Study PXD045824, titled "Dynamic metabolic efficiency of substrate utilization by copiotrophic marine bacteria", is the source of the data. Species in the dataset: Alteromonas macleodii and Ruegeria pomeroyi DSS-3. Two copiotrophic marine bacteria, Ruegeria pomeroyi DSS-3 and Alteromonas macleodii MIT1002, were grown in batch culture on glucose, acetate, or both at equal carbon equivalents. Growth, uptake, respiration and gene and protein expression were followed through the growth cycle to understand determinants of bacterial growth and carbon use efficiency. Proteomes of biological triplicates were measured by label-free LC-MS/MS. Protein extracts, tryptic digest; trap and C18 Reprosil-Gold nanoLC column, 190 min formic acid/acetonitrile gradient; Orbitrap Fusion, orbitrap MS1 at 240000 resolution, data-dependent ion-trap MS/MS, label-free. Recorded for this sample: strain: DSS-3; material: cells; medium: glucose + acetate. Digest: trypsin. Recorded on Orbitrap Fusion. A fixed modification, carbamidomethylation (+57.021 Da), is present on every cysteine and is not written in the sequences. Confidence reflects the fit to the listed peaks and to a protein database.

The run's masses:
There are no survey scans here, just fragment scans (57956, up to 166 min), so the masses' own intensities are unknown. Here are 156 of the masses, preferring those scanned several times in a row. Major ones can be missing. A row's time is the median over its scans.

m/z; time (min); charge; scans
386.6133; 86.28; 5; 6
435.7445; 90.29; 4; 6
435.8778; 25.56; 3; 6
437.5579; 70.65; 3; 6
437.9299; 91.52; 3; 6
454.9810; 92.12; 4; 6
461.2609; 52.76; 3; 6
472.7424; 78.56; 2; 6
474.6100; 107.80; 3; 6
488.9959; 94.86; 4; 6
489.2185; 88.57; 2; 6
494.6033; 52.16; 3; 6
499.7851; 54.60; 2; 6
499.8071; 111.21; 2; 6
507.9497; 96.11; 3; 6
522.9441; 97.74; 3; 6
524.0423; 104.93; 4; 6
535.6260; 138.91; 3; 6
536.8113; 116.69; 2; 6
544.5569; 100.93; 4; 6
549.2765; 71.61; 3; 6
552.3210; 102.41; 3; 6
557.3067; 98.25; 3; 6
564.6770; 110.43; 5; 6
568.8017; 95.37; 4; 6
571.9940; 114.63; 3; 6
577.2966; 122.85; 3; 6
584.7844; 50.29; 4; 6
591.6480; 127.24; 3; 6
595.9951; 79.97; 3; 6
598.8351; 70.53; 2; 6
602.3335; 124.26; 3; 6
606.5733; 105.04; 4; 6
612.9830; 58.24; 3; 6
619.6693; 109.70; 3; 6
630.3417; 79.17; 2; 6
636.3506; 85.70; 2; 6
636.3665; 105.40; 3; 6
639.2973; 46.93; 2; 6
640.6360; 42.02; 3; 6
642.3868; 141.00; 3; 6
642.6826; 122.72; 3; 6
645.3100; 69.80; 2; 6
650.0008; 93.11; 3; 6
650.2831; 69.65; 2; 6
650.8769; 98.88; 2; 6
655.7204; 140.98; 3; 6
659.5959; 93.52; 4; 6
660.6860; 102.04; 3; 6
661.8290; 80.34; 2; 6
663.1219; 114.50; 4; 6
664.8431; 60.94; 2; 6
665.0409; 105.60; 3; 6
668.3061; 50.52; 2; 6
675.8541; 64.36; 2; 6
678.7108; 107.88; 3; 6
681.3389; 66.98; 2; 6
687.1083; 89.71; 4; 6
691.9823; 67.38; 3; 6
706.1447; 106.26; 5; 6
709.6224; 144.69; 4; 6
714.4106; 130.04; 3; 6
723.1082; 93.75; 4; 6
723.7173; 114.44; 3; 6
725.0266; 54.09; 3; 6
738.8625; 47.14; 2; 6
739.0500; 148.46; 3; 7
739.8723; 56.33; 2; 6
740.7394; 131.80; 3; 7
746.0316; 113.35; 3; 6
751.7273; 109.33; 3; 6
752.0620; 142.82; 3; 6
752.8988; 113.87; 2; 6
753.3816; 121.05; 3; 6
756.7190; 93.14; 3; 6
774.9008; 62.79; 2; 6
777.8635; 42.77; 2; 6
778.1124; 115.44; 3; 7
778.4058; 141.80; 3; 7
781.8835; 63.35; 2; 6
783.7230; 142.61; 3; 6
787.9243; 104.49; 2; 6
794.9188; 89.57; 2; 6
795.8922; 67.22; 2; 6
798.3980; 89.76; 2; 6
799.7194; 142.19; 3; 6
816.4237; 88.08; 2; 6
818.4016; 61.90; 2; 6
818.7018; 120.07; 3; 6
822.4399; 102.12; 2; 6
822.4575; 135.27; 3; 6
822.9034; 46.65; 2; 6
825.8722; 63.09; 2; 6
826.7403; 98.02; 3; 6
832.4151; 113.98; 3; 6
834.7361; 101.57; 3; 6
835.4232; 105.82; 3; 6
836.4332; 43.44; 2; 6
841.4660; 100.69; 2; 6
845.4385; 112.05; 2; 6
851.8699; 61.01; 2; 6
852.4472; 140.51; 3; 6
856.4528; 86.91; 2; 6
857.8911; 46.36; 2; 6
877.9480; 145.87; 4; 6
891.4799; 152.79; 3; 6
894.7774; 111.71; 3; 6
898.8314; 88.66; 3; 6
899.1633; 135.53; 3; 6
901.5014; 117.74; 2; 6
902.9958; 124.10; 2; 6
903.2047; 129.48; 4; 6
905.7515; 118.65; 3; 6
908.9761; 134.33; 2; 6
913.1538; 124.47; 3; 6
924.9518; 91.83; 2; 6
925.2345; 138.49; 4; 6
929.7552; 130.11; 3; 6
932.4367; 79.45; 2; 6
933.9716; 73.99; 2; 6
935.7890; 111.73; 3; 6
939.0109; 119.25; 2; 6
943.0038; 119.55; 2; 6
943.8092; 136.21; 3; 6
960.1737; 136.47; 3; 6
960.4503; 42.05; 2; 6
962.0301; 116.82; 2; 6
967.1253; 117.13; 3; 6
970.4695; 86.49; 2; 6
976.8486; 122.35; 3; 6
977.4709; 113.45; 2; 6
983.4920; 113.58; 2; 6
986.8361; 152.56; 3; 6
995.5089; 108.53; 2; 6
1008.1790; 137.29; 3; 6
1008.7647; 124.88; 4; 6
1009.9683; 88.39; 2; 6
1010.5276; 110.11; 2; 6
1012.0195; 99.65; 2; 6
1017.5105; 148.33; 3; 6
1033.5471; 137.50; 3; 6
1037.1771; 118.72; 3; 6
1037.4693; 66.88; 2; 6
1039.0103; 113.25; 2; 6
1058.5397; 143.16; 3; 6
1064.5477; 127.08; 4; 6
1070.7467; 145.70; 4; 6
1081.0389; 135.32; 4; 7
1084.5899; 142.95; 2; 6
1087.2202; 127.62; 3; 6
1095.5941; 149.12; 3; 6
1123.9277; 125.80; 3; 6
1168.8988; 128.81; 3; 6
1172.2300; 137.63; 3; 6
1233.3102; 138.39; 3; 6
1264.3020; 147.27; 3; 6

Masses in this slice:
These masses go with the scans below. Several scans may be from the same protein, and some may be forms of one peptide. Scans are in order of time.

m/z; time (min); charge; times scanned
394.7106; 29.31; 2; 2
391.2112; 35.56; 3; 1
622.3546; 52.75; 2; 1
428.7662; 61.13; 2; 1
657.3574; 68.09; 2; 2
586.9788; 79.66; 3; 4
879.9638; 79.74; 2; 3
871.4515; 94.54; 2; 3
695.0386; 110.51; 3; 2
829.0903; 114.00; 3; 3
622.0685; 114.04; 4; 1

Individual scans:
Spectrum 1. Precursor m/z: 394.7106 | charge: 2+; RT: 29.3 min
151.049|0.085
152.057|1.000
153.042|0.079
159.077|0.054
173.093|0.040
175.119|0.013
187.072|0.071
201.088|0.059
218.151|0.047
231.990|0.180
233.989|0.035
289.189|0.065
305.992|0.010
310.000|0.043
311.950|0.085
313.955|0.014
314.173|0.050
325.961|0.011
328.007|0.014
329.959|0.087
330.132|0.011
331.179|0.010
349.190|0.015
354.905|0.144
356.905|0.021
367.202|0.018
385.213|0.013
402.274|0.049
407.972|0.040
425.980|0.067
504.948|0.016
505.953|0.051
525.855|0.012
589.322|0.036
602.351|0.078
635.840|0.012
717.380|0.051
Fragment ions:
ion	m/z
y2	218.15
y3	289.19
y4	402.27
y6	602.35
y7	717.38
b2	187.07
a2	159.08
Suggested sequence: ADAEIAAK
Estimated probability: 0.99
Next best: n/a
Protein: ATP synthase subunit b (atpF, Q5LNH1)

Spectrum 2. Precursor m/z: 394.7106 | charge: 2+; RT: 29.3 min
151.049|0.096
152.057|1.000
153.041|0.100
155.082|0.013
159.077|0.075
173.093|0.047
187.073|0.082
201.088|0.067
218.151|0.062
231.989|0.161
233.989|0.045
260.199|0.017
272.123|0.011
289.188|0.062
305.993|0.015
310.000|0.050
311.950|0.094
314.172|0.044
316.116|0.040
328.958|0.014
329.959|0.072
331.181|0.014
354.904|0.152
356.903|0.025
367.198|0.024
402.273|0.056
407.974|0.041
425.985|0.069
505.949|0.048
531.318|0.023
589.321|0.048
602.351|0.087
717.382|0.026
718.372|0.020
The same precursor as scan 1 and at about the same time. Shared peaks include that scan's b2, y2, y3, y4, y6 and y7.
Fragment ions:
ion	m/z
y2	218.15
y3	289.19
y4	402.27
y5	531.32
y6	602.35
y7	717.38
b2	187.07
a2	159.08
Suggested sequence: ADAEIAAK
Estimated probability: 0.99
Next best: n/a
Protein: ATP synthase subunit b (atpF, Q5LNH1)

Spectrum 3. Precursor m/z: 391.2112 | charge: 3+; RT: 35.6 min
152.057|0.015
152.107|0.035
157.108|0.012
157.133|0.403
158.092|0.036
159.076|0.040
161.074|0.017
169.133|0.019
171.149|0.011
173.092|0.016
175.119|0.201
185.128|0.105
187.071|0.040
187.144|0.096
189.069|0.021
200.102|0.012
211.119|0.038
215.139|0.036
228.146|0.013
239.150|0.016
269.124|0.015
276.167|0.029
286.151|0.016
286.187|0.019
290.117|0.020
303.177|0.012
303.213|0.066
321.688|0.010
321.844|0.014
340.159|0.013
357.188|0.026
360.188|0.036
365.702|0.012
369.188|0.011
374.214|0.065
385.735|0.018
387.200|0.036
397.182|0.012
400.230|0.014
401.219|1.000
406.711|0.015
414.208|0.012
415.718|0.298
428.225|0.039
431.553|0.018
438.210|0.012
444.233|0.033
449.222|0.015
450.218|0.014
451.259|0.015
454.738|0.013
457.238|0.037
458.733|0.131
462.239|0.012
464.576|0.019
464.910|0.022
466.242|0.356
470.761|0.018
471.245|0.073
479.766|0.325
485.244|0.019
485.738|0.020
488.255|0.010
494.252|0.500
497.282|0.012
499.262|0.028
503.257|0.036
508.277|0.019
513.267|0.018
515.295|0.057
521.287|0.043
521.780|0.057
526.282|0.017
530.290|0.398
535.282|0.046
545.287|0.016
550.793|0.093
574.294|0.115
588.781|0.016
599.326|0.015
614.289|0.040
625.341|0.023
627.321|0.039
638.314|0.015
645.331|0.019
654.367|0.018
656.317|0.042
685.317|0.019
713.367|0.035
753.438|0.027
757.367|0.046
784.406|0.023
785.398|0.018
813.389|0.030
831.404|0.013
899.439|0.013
Fragment ions:
ion	m/z
y1	175.12
y2	303.18
y3	374.21
y4	503.26
y5	574.29
y6²⁺	365.70
y7²⁺	401.22
y8²⁺	458.73
y9²⁺	494.25
y10²⁺	550.79
b2	185.13
b10²⁺	499.26
y1-H2O	157.11
y1-NH3	158.09
y2-NH3	286.15
y3-NH3	357.19
y4-H2O	485.24
y6-NH3	713.37
y7-NH3	784.41
y8-NH3	899.44
y8-NH3²⁺	450.22
y9-NH3²⁺	485.74
a2	157.13
internal AD-CO	159.08
internal AD	187.07
internal AQ	200.10
internal AR	228.15
internal ADAR	414.21
internal ARAE	428.23
Suggested sequence: ALADARAEAQR
Estimated probability: 0.99
Next best: n/a
Protein: ATP synthase subunit b (atpF, Q5LNH1)

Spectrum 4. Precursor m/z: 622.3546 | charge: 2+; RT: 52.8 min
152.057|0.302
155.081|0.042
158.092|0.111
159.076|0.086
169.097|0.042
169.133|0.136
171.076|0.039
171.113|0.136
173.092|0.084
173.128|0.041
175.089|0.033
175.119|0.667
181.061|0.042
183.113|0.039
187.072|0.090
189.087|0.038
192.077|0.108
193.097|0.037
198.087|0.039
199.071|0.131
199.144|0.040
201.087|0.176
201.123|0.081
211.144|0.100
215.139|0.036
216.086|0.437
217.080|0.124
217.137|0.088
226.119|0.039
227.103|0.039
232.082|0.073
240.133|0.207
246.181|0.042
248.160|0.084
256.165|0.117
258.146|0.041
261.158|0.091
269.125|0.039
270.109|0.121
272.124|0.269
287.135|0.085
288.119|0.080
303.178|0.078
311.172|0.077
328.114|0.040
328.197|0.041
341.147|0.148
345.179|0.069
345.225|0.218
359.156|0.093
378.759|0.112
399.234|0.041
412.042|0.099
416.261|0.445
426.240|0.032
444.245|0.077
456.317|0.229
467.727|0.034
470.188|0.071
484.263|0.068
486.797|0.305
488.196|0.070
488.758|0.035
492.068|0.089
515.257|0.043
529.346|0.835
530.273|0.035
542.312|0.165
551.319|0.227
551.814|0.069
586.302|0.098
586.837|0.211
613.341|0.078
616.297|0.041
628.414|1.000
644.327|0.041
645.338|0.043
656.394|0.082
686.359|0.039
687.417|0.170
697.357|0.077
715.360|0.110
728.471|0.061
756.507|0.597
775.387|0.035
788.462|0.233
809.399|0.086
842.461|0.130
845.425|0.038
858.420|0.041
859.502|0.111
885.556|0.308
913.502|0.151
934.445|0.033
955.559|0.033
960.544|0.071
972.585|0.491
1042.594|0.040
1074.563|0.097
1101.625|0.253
Fragment ions:
ion	m/z
y1	175.12
y3	345.23
y4	416.26
y5	529.35
y6	628.41
y7	756.51
y7²⁺	378.76
y8	885.56
y9	972.59
y9²⁺	486.80
y10	1101.63
y10²⁺	551.32
y11²⁺	586.84
b3	272.12
b4	359.16
b5	488.20
b6	616.30
b7	715.36
y1-NH3	158.09
y3-NH3	328.20
y4-NH3	399.23
y9-NH3	955.56
y10-H2O²⁺	542.31
b4-H2O	341.15
b5-H2O	470.19
b7-H2O	697.36
internal AE-CO	173.09
internal ES-CO	189.09
internal ES-H2O	199.07
internal AE	201.09
internal ES	217.08
internal EK-H2O	240.13
internal EK	258.15
internal AES-H2O	270.11
internal AES	288.12
internal SEK	345.18
internal SEKV	444.25
Suggested sequence: AAESEKVIAGIR
Estimated probability: 0.99
Next best: n/a
Protein: ATP synthase subunit b (atpF, Q5LNH1)
Likely also present: VANTATGAAVTLR, 2+, precursor 622.85. Ions: b2 171.11, y7 687.42, y8 788.46, y9 859.50, y10 960.54

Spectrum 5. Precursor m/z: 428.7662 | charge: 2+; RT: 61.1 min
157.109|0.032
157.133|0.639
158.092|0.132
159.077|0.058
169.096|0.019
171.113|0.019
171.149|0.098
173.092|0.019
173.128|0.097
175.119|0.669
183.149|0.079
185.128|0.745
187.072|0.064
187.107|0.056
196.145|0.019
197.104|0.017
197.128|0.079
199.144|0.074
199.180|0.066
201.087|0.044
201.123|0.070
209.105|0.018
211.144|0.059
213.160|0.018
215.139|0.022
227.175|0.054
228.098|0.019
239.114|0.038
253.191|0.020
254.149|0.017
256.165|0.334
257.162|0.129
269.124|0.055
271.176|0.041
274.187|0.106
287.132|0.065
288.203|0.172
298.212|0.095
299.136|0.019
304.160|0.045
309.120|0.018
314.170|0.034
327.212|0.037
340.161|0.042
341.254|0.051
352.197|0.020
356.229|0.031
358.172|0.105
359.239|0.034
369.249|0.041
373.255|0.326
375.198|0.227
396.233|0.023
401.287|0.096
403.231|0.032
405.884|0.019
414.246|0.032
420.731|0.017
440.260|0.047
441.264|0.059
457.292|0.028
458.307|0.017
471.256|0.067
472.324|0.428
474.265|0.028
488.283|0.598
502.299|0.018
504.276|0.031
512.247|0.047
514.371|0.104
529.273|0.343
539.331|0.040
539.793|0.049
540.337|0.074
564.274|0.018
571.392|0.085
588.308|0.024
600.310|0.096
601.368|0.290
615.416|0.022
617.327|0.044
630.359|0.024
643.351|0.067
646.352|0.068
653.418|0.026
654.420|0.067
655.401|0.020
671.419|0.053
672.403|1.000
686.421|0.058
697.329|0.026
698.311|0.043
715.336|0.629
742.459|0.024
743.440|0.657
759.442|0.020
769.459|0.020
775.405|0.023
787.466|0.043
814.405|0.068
Fragment ions:
ion	m/z
y1	175.12
y2	304.16
y3	375.20
y4	488.28
y5	601.37
y6	672.40
y7	743.44
b2	185.13
b3	256.17
b4	369.25
y1-H2O	157.11
y1-NH3	158.09
y2-NH3	287.13
y3-NH3	358.17
y4-NH3	471.26
a2	157.13
a4	341.25
internal AE-CO	173.09
internal IL-CO	199.18
internal AE	201.09
internal IL	227.18
internal AIL	298.21
internal LAE	314.17
Suggested sequence: IAAILAER
Estimated probability: 0.65
Next best: LAALLAER - 0.35
Protein: ATP synthase subunit b (atpF, Q5LNH1)

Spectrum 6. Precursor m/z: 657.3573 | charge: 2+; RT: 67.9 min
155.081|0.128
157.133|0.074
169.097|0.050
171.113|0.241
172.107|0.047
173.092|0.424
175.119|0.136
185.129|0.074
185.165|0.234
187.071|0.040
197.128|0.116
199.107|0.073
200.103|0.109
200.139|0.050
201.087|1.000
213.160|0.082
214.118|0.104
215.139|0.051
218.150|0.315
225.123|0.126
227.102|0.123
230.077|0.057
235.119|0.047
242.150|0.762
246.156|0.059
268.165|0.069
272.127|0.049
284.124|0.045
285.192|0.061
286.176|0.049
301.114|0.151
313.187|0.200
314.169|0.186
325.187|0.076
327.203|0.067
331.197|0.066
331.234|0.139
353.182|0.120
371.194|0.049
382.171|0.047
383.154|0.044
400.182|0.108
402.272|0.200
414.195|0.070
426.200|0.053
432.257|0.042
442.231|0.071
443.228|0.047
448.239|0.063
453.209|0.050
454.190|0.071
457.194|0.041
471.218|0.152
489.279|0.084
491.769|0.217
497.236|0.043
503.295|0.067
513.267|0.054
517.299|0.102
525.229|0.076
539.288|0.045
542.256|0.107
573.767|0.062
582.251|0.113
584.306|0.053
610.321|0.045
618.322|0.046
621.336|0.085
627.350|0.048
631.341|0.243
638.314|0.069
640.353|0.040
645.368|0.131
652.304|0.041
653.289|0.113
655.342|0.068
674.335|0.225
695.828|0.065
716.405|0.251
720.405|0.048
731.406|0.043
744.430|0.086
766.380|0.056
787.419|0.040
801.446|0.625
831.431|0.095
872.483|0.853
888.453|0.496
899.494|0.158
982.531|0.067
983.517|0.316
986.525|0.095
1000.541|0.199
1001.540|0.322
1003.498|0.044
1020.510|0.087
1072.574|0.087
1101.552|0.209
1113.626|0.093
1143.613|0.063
Fragment ions:
ion	m/z
y2	218.15
y3	331.23
y4	402.27
y5	517.30
y6	631.34
y7	744.43
y8	801.45
y9	872.48
y10	1000.54
y11	1113.63
b2	201.09
b3	314.17
b4	442.23
b5	513.27
y2-H2O	200.14
y10-H2O	982.53
y10-NH3	983.52
y10-H2O²⁺	491.77
a2	173.09
a3	286.18
internal NDA	301.11
internal EIQ-H2O	353.18
internal EIQ	371.19
internal GLND	400.18
internal LNDA	414.20
Suggested sequence: AEIQAGLNDAIAK
Estimated probability: 0.99
Next best: n/a
Protein: ATP synthase subunit b (atpF, Q5LNH1)
Likely also present: VAAALGDAGVSINR, 2+, precursor 657.36. Ions: b2 171.11, y1 175.12, b3 242.15, b4 313.19, y4 489.28, y6 645.37, y7 716.41, y8 831.43, y9 888.45, y10 1001.54, y11 1072.57, y12 1143.61

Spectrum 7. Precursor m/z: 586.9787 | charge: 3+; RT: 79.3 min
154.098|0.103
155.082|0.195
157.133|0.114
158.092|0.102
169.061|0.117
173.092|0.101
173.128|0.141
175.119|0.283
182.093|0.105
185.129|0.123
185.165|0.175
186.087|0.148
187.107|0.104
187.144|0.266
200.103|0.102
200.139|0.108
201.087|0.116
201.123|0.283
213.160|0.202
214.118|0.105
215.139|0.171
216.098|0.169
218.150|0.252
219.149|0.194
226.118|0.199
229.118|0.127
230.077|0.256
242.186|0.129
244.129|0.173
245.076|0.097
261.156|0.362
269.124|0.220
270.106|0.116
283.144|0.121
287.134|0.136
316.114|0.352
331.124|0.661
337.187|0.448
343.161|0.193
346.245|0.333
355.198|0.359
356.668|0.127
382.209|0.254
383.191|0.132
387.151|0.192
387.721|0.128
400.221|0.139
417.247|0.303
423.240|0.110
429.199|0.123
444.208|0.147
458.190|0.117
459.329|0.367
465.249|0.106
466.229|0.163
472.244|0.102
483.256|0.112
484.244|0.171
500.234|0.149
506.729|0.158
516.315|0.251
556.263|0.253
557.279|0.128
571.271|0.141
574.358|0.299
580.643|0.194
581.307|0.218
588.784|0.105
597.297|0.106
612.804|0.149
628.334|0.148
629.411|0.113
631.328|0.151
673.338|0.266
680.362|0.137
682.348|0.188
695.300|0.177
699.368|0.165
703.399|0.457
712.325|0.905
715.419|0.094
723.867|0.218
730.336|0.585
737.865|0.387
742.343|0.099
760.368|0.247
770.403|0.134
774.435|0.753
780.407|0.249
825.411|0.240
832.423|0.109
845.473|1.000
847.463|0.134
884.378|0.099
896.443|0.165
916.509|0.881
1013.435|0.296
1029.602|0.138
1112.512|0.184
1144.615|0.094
Fragment ions:
ion	m/z
y2	218.15
y3	346.25
y4	459.33
y5	574.36
y6	703.40
y7	774.44
y7²⁺	387.72
y8	845.47
y8²⁺	423.24
y9	916.51
y10	1029.60
y11	1144.62
y13²⁺	680.36
b2	186.09
b3	287.13
b4	400.22
b7	730.34
y2-H2O	200.14
y2-NH3	201.12
b2-NH3	169.06
b3-H2O	269.12
b3-NH3	270.11
b4-H2O	382.21
b4-NH3	383.19
b5-H2O	483.26
b5-NH3	484.24
b6-H2O	597.30
b7-H2O	712.33
b8-H2O	825.41
b9-H2O	896.44
a2	158.09
precursor-NH3³⁺	581.31
internal LA-CO	157.13
internal AE-CO	173.09
internal LA	185.13
internal TI-CO	187.14
internal AE	201.09
internal AAA	214.12
internal TI	215.14
internal TN	216.10
internal DL	229.12
internal ND	230.08
internal LK	242.19
internal ED	245.08
internal AED	316.11
internal TND	331.12
internal NDL	343.16
internal AAED	387.15
internal AEDL	429.20
internal ITND	444.21
Suggested sequence: QGTITNDLAAAEDLKAK
Estimated probability: 0.99
Next best: n/a
Protein: ATP synthase subunit b (atpF, Q5LNH1)

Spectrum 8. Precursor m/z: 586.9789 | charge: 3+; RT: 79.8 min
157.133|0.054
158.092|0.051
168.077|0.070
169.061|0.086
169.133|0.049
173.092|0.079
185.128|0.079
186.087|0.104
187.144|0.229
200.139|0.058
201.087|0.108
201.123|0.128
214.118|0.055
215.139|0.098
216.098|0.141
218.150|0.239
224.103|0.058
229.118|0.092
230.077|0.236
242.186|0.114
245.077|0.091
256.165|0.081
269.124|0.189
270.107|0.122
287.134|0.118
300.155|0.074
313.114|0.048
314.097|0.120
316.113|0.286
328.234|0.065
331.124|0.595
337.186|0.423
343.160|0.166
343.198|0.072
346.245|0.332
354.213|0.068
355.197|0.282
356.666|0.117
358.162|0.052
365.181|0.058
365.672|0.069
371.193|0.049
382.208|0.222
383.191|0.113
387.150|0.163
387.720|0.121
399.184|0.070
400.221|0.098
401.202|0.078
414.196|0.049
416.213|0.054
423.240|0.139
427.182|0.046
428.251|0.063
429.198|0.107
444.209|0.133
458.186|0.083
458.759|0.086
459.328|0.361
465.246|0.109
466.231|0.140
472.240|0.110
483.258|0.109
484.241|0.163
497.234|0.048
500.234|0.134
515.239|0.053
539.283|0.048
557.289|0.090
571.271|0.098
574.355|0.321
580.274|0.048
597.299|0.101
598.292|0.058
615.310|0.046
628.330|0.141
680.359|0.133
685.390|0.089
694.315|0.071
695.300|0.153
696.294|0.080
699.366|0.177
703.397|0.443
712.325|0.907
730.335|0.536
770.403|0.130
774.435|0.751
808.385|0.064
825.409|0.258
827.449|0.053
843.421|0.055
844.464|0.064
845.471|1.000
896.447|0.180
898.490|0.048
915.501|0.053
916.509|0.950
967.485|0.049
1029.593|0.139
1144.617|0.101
The same precursor as scan 7. Recurring here: that scan's y7, y7²⁺, y8, y8²⁺, y9, y10, y11 and y13²⁺.
Fragment ions:
ion	m/z
y2	218.15
y3	346.25
y4	459.33
y5	574.36
y6	703.40
y7	774.44
y7²⁺	387.72
y8	845.47
y8²⁺	423.24
y9	916.51
y9²⁺	458.76
y10	1029.59
y11	1144.62
y13²⁺	680.36
b2	186.09
b3	287.13
b4	400.22
b6	615.31
b7	730.34
b8	843.42
y2-H2O	200.14
y2-NH3	201.12
y3-H2O	328.23
y6-H2O	685.39
y6-H2O²⁺	343.20
b2-H2O	168.08
b2-NH3	169.06
b3-H2O	269.12
b3-NH3	270.11
b4-H2O	382.21
b4-NH3	383.19
b5-H2O	483.26
b5-NH3	484.24
b6-H2O	597.30
b7-H2O	712.33
b8-H2O	825.41
b9-H2O	896.45
b10-H2O	967.49
a2	158.09
internal LA-CO	157.13
internal AE-CO	173.09
internal LA	185.13
internal TI-CO	187.14
internal AE	201.09
internal AAA	214.12
internal TI	215.14
internal TN	216.10
internal DL	229.12
internal ND	230.08
internal LK	242.19
internal ED	245.08
internal LAA	256.17
internal DLA	300.16
internal TND-H2O	313.11
internal AED	316.11
internal TND	331.12
internal NDL	343.16
internal EDL	358.16
internal DLAA	371.19
internal AAED	387.15
internal NDLA	414.20
internal DLKA	428.25
internal AEDL	429.20
internal ITND	444.21
Suggested sequence: QGTITNDLAAAEDLKAK
Estimated probability: 0.99
Next best: n/a
Protein: ATP synthase subunit b (atpF, Q5LNH1)

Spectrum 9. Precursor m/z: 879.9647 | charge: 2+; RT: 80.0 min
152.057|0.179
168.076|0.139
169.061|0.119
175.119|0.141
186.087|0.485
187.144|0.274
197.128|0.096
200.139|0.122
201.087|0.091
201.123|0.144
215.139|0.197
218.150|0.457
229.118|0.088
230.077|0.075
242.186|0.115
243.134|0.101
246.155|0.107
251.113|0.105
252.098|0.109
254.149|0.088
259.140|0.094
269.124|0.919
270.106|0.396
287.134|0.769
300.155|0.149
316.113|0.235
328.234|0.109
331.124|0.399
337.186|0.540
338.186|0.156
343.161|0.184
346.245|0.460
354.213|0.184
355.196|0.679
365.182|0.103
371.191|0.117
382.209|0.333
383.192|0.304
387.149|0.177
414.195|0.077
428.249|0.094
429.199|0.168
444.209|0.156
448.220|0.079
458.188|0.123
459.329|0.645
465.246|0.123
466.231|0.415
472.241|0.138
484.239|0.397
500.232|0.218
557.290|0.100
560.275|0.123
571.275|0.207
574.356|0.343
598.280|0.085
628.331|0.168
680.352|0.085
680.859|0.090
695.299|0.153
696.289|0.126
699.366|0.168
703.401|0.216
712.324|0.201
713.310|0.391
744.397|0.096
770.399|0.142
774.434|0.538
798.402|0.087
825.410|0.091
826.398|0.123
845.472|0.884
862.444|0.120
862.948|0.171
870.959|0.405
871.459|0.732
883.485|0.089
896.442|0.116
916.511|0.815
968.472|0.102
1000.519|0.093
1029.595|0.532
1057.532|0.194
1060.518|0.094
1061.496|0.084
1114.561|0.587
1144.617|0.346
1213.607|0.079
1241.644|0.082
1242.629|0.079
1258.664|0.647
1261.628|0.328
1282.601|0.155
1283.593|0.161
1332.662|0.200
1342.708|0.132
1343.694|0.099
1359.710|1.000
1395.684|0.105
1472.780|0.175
The same neutral mass as scan 8, at another charge and at about the same time. Recurring here: scan 8's y5, y6, y7, y8, y9, y10, y11 and y13²⁺.
Fragment ions:
ion	m/z
y2	218.15
y3	346.25
y4	459.33
y5	574.36
y6	703.40
y7	774.43
y8	845.47
y9	916.51
y10	1029.60
y11	1144.62
y12	1258.66
y13	1359.71
y13²⁺	680.35
b2	186.09
b3	287.13
y2-H2O	200.14
y2-NH3	201.12
y3-H2O	328.23
y12-NH3	1241.64
b2-H2O	168.08
b2-NH3	169.06
b3-H2O	269.12
b3-NH3	270.11
b4-H2O	382.21
b4-NH3	383.19
b5-NH3	484.24
b6-NH3	598.28
b7-H2O	712.32
b7-NH3	713.31
b8-H2O	825.41
b8-NH3	826.40
b9-H2O	896.44
b10-NH3	968.47
b13-H2O	1282.60
b14-H2O	1395.68
b16-NH3²⁺	798.40
a3	259.14
precursor-H2O²⁺	870.96
precursor-NH3²⁺	871.46
internal TI-CO	187.14
internal TI-H2O	197.13
internal AE	201.09
internal TI	215.14
internal DL	229.12
internal ND	230.08
internal LK	242.19
internal DLA	300.16
internal AED	316.11
internal TND	331.12
internal NDL	343.16
internal DLAA	371.19
internal AAED	387.15
internal NDLA	414.20
internal DLKA	428.25
internal AEDL	429.20
internal ITND	444.21
y13²⁺+i	680.86
Suggested sequence: QGTITNDLAAAEDLKAK
Estimated probability: 0.99
Next best: n/a
Protein: ATP synthase subunit b (atpF, Q5LNH1)

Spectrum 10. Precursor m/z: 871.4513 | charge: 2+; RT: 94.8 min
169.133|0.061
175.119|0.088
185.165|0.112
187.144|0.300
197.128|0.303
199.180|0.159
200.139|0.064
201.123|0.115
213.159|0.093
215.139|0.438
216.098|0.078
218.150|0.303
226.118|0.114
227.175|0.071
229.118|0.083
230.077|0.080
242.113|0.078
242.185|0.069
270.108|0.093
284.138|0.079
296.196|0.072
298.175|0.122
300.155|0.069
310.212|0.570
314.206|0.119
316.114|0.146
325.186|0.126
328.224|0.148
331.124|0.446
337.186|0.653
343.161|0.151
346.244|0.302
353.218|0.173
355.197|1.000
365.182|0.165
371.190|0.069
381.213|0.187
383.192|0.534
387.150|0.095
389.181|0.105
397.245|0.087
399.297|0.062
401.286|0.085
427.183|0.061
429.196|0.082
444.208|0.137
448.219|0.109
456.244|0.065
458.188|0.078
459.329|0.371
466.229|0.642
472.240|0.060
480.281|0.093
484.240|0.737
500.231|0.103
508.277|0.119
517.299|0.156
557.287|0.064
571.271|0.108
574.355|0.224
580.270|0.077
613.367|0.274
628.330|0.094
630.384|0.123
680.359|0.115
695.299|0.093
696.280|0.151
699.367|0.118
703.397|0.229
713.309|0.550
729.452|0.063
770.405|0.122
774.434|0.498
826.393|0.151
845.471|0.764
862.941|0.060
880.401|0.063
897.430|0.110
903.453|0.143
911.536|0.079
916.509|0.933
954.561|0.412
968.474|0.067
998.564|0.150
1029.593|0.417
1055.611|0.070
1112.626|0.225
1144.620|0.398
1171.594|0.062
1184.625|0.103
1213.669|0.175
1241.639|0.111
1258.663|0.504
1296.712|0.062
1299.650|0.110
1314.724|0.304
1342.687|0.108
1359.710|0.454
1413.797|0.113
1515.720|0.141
Relative to scan 7, the neutral mass is about 17.03 Da lighter. Shared peaks include scan 7's y5, y6, y7, y8, y9, y10, y11 and y13²⁺. Shifted by that mass: that scan's b3 to 270.11, b4 to 383.19, b7 to 713.31.
Fragment ions:
ion	m/z
y2	218.15
y3	346.24
y4	459.33
y5	574.36
y6	703.40
y7	774.43
y8	845.47
y9	916.51
y10	1029.59
y11	1144.62
y12	1258.66
y13	1359.71
y13²⁺	680.36
b3	270.11
b4	383.19
b5	484.24
b7	713.31
b8	826.39
b9	897.43
b10	968.47
y2-H2O	200.14
y2-NH3	201.12
y12-NH3	1241.64
y13-NH3	1342.69
b4-H2O	365.18
b5-H2O	466.23
b6-H2O	580.27
b7-H2O	695.30
b7-NH3	696.28
b9-NH3	880.40
a3	242.11
a4	355.20
a5	456.24
precursor-NH3²⁺	862.94
internal TN	216.10
internal DL	229.12
internal ND	230.08
internal LK	242.19
internal DLA	300.16
internal AED	316.11
internal TND	331.12
internal NDL	343.16
internal DLAA	371.19
internal AAED	387.15
internal AEDL	429.20
internal ITND	444.21
Suggested sequence: [-17.0265]-QGTITNDLAAAEDLKAK
Estimated probability: 0.99
Next best: n/a
Protein: ATP synthase subunit b (atpF, Q5LNH1)
Likely also present: ITIVTTGTPQVIEQIK, 2+, precursor 871.01. Ions: b2 215.14, b3 328.22, y4 517.30, y5 630.38, y6 729.45, y8 954.56, y9 1055.61, y10 1112.63, y11 1213.67, y12 1314.72, y13 1413.80

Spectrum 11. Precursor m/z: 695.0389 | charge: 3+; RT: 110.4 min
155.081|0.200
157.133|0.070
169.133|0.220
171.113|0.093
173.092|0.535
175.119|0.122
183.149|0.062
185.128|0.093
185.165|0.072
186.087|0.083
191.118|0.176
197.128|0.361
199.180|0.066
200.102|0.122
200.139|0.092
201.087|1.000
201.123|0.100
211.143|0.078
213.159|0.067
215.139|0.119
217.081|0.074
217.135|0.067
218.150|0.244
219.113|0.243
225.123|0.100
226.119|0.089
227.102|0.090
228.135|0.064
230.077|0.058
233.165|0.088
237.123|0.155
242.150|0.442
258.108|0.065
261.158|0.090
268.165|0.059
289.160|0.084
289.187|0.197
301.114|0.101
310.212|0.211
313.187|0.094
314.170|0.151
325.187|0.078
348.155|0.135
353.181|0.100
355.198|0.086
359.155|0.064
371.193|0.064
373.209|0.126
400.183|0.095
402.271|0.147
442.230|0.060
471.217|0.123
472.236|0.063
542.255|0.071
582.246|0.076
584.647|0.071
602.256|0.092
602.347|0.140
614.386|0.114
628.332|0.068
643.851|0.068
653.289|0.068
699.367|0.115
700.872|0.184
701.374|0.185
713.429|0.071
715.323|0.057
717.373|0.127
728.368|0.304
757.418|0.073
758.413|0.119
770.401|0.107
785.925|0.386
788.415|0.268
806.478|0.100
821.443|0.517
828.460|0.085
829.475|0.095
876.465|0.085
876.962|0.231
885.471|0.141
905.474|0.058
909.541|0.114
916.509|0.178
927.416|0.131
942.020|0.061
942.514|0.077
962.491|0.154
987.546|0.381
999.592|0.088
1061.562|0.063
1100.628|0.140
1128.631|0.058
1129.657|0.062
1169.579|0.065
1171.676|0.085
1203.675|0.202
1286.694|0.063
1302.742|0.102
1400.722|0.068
Compared with scan 6, the neutral mass is about 769.39 Da heavier. Recurring here: that scan's b2, b3, b4 and y2. Shifted by that mass: scan 6's y3 to 1100.63 (y11 here), y4 to 1171.68 (y12 here), y5 to 1286.69 (y13 here).
Fragment ions:
ion	m/z
y2	218.15
y3	289.19
y4	402.27
y6	602.35
y7	717.37
y8	788.42
y9	916.51
y10	987.55
y11	1100.63
y12	1171.68
y13	1286.69
y13²⁺	643.85
y14²⁺	700.87
y15²⁺	757.42
y16²⁺	785.93
y17²⁺	821.44
y18²⁺	885.47
y19²⁺	942.02
b2	201.09
b3	314.17
b4	442.23
y2-H2O	200.14
y2-NH3	201.12
y7-H2O	699.37
y8-H2O	770.40
y18-H2O²⁺	876.47
y18-NH3²⁺	876.96
a2	173.09
internal AI-CO	157.13
internal GL	171.11
internal AI	185.13
internal QA	200.10
internal LN	228.14
internal ND	230.08
internal IQ	242.15
internal ADA	258.11
internal NDA	301.11
internal IQA	313.19
internal EIQ-H2O	353.18
internal EIQ	371.19
internal GLND	400.18
y14²⁺+i	701.37
y19²⁺+i	942.51
Suggested sequence: AEIQAGLNDAIAKADAEIAAK
Estimated probability: 0.99
Next best: n/a
Protein: ATP synthase subunit b (atpF, Q5LNH1)

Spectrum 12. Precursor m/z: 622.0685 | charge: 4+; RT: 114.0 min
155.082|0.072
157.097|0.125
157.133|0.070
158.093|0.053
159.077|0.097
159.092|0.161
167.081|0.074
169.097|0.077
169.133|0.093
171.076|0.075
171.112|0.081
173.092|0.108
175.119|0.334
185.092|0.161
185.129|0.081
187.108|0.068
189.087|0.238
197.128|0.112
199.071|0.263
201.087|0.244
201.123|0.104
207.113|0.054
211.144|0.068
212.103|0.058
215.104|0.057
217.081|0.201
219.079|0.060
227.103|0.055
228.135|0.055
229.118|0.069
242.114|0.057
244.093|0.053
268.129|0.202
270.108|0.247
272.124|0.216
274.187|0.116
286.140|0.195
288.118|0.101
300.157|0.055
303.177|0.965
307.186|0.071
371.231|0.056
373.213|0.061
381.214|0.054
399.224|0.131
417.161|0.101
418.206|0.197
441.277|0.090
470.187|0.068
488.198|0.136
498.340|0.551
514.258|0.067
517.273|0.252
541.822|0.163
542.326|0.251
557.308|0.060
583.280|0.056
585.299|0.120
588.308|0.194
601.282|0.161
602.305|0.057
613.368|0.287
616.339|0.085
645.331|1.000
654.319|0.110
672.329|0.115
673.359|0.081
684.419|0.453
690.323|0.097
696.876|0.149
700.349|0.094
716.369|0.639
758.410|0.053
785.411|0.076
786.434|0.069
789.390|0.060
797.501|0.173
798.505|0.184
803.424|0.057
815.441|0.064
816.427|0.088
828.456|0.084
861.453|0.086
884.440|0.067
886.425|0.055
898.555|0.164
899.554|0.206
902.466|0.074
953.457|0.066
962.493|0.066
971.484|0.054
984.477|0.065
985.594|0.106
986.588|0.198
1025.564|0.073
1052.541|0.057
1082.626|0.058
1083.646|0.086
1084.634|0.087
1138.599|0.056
Fragment ions:
ion	m/z
y1	175.12
y2	303.18
y3	418.21
y4	517.27
y5	588.31
y6	645.33
y7	716.37
y8	815.44
y9	902.47
b2	217.08
b3	288.12
b4	417.16
b5	488.20
b6	601.28
b7	700.35
y1-NH3	158.09
y11-NH3²⁺	514.26
b2-H2O	199.07
b3-H2O	270.11
b5-H2O	470.19
a2	189.09
internal TA-H2O	155.08
internal AL-CO	157.13
internal SV-H2O	169.10
internal LG	171.11
internal TA	173.09
internal AL	185.13
internal SV	187.11
internal AE	201.09
internal VD	215.10
internal LGG	228.14
internal DQ	244.09
internal AEA	272.12
internal VDA	286.14
internal DAL	300.16
internal ALVD	399.22
Suggested sequence: DTAEALVDALGGKAEAASVAGAVDQR
Estimated probability: 0.99
Next best: n/a
Protein: ATP synthase subunit b (atpF, Q5LNH1)
Likely also present: ASPSTLWPLLR, 2+, precursor 620.86. Ions: b2 159.08, y4 498.34, y5 684.42, y6 797.50, y7 898.56

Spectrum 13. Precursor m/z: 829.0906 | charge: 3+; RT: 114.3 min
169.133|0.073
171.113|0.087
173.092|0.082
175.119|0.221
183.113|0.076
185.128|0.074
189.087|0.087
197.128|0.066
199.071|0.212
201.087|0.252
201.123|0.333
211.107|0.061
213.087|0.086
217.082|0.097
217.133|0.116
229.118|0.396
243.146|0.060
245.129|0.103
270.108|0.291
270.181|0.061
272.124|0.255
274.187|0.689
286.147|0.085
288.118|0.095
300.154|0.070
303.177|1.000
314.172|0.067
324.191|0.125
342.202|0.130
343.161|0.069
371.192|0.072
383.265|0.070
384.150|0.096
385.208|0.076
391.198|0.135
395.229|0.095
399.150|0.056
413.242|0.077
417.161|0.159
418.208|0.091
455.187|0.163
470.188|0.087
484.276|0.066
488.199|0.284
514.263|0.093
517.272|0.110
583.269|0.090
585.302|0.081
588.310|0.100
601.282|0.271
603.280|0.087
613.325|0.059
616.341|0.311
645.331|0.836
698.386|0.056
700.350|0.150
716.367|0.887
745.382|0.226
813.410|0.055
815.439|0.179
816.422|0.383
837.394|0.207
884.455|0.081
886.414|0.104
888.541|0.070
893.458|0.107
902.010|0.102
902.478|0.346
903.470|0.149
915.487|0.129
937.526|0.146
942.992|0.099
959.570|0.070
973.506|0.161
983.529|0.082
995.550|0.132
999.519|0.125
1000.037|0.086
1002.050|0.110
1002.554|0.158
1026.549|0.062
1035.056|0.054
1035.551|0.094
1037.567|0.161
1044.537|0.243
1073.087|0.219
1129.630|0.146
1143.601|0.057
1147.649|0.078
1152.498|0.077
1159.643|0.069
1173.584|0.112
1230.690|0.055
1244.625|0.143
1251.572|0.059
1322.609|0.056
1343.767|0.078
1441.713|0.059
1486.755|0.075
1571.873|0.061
Same neutral mass as scan 12, at another charge and at about the same time. Shared peaks include that scan's y1, y2, y3, y4, y5, y6, y7 and y8.
Fragment ions:
ion	m/z
y1	175.12
y2	303.18
y3	418.21
y4	517.27
y5	588.31
y6	645.33
y7	716.37
y8	815.44
y10	973.51
y11	1044.54
y12	1173.58
y13	1244.63
y16	1486.76
y19²⁺	893.46
y20²⁺	942.99
y22²⁺	1035.06
b2	217.08
b3	288.12
b4	417.16
b5	488.20
b6	601.28
b7	700.35
b9	886.41
b15	1441.71
y9-H2O	884.46
y11-NH3²⁺	514.26
b2-H2O	199.07
b3-H2O	270.11
b4-H2O	399.15
b5-H2O	470.19
b6-H2O	583.27
a2	189.09
internal LG	171.11
internal TA	173.09
internal AL	185.13
internal AE	201.09
internal GGK	243.15
internal AEA	272.12
internal DAL	300.15
internal EAL	314.17
internal VDQ	343.16
internal AEAL	385.21
internal EALV	413.24
y22²⁺+i	1035.55
Suggested sequence: DTAEALVDALGGKAEAASVAGAVDQR
Estimated probability: 0.99
Next best: n/a
Protein: ATP synthase subunit b (atpF, Q5LNH1)

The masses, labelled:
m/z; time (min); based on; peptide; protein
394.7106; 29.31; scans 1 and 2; ADAEIAAK; atpF
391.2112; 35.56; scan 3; ALADARAEAQR; atpF
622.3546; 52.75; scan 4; AAESEKVIAGIR; atpF
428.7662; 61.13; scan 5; IAAILAER (I or L uncertain); atpF
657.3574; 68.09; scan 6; AEIQAGLNDAIAK; atpF
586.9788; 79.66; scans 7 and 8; QGTITNDLAAAEDLKAK; atpF
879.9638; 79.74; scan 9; QGTITNDLAAAEDLKAK; atpF
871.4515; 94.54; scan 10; [-17.0265]-QGTITNDLAAAEDLKAK; atpF
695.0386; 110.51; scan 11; AEIQAGLNDAIAKADAEIAAK; atpF
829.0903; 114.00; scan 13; DTAEALVDALGGKAEAASVAGAVDQR; atpF
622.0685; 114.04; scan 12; DTAEALVDALGGKAEAASVAGAVDQR; atpF

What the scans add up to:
- Scans 1, 2, 3, 4, 5, 6, 7, 8, 9, 10, 11, 12 and 13: 8 peptides of ATP synthase subunit b (atpF, Q5LNH1). These scans cover residues 56-80, 91-101, 108-140 and 153-178 of its 181 residues.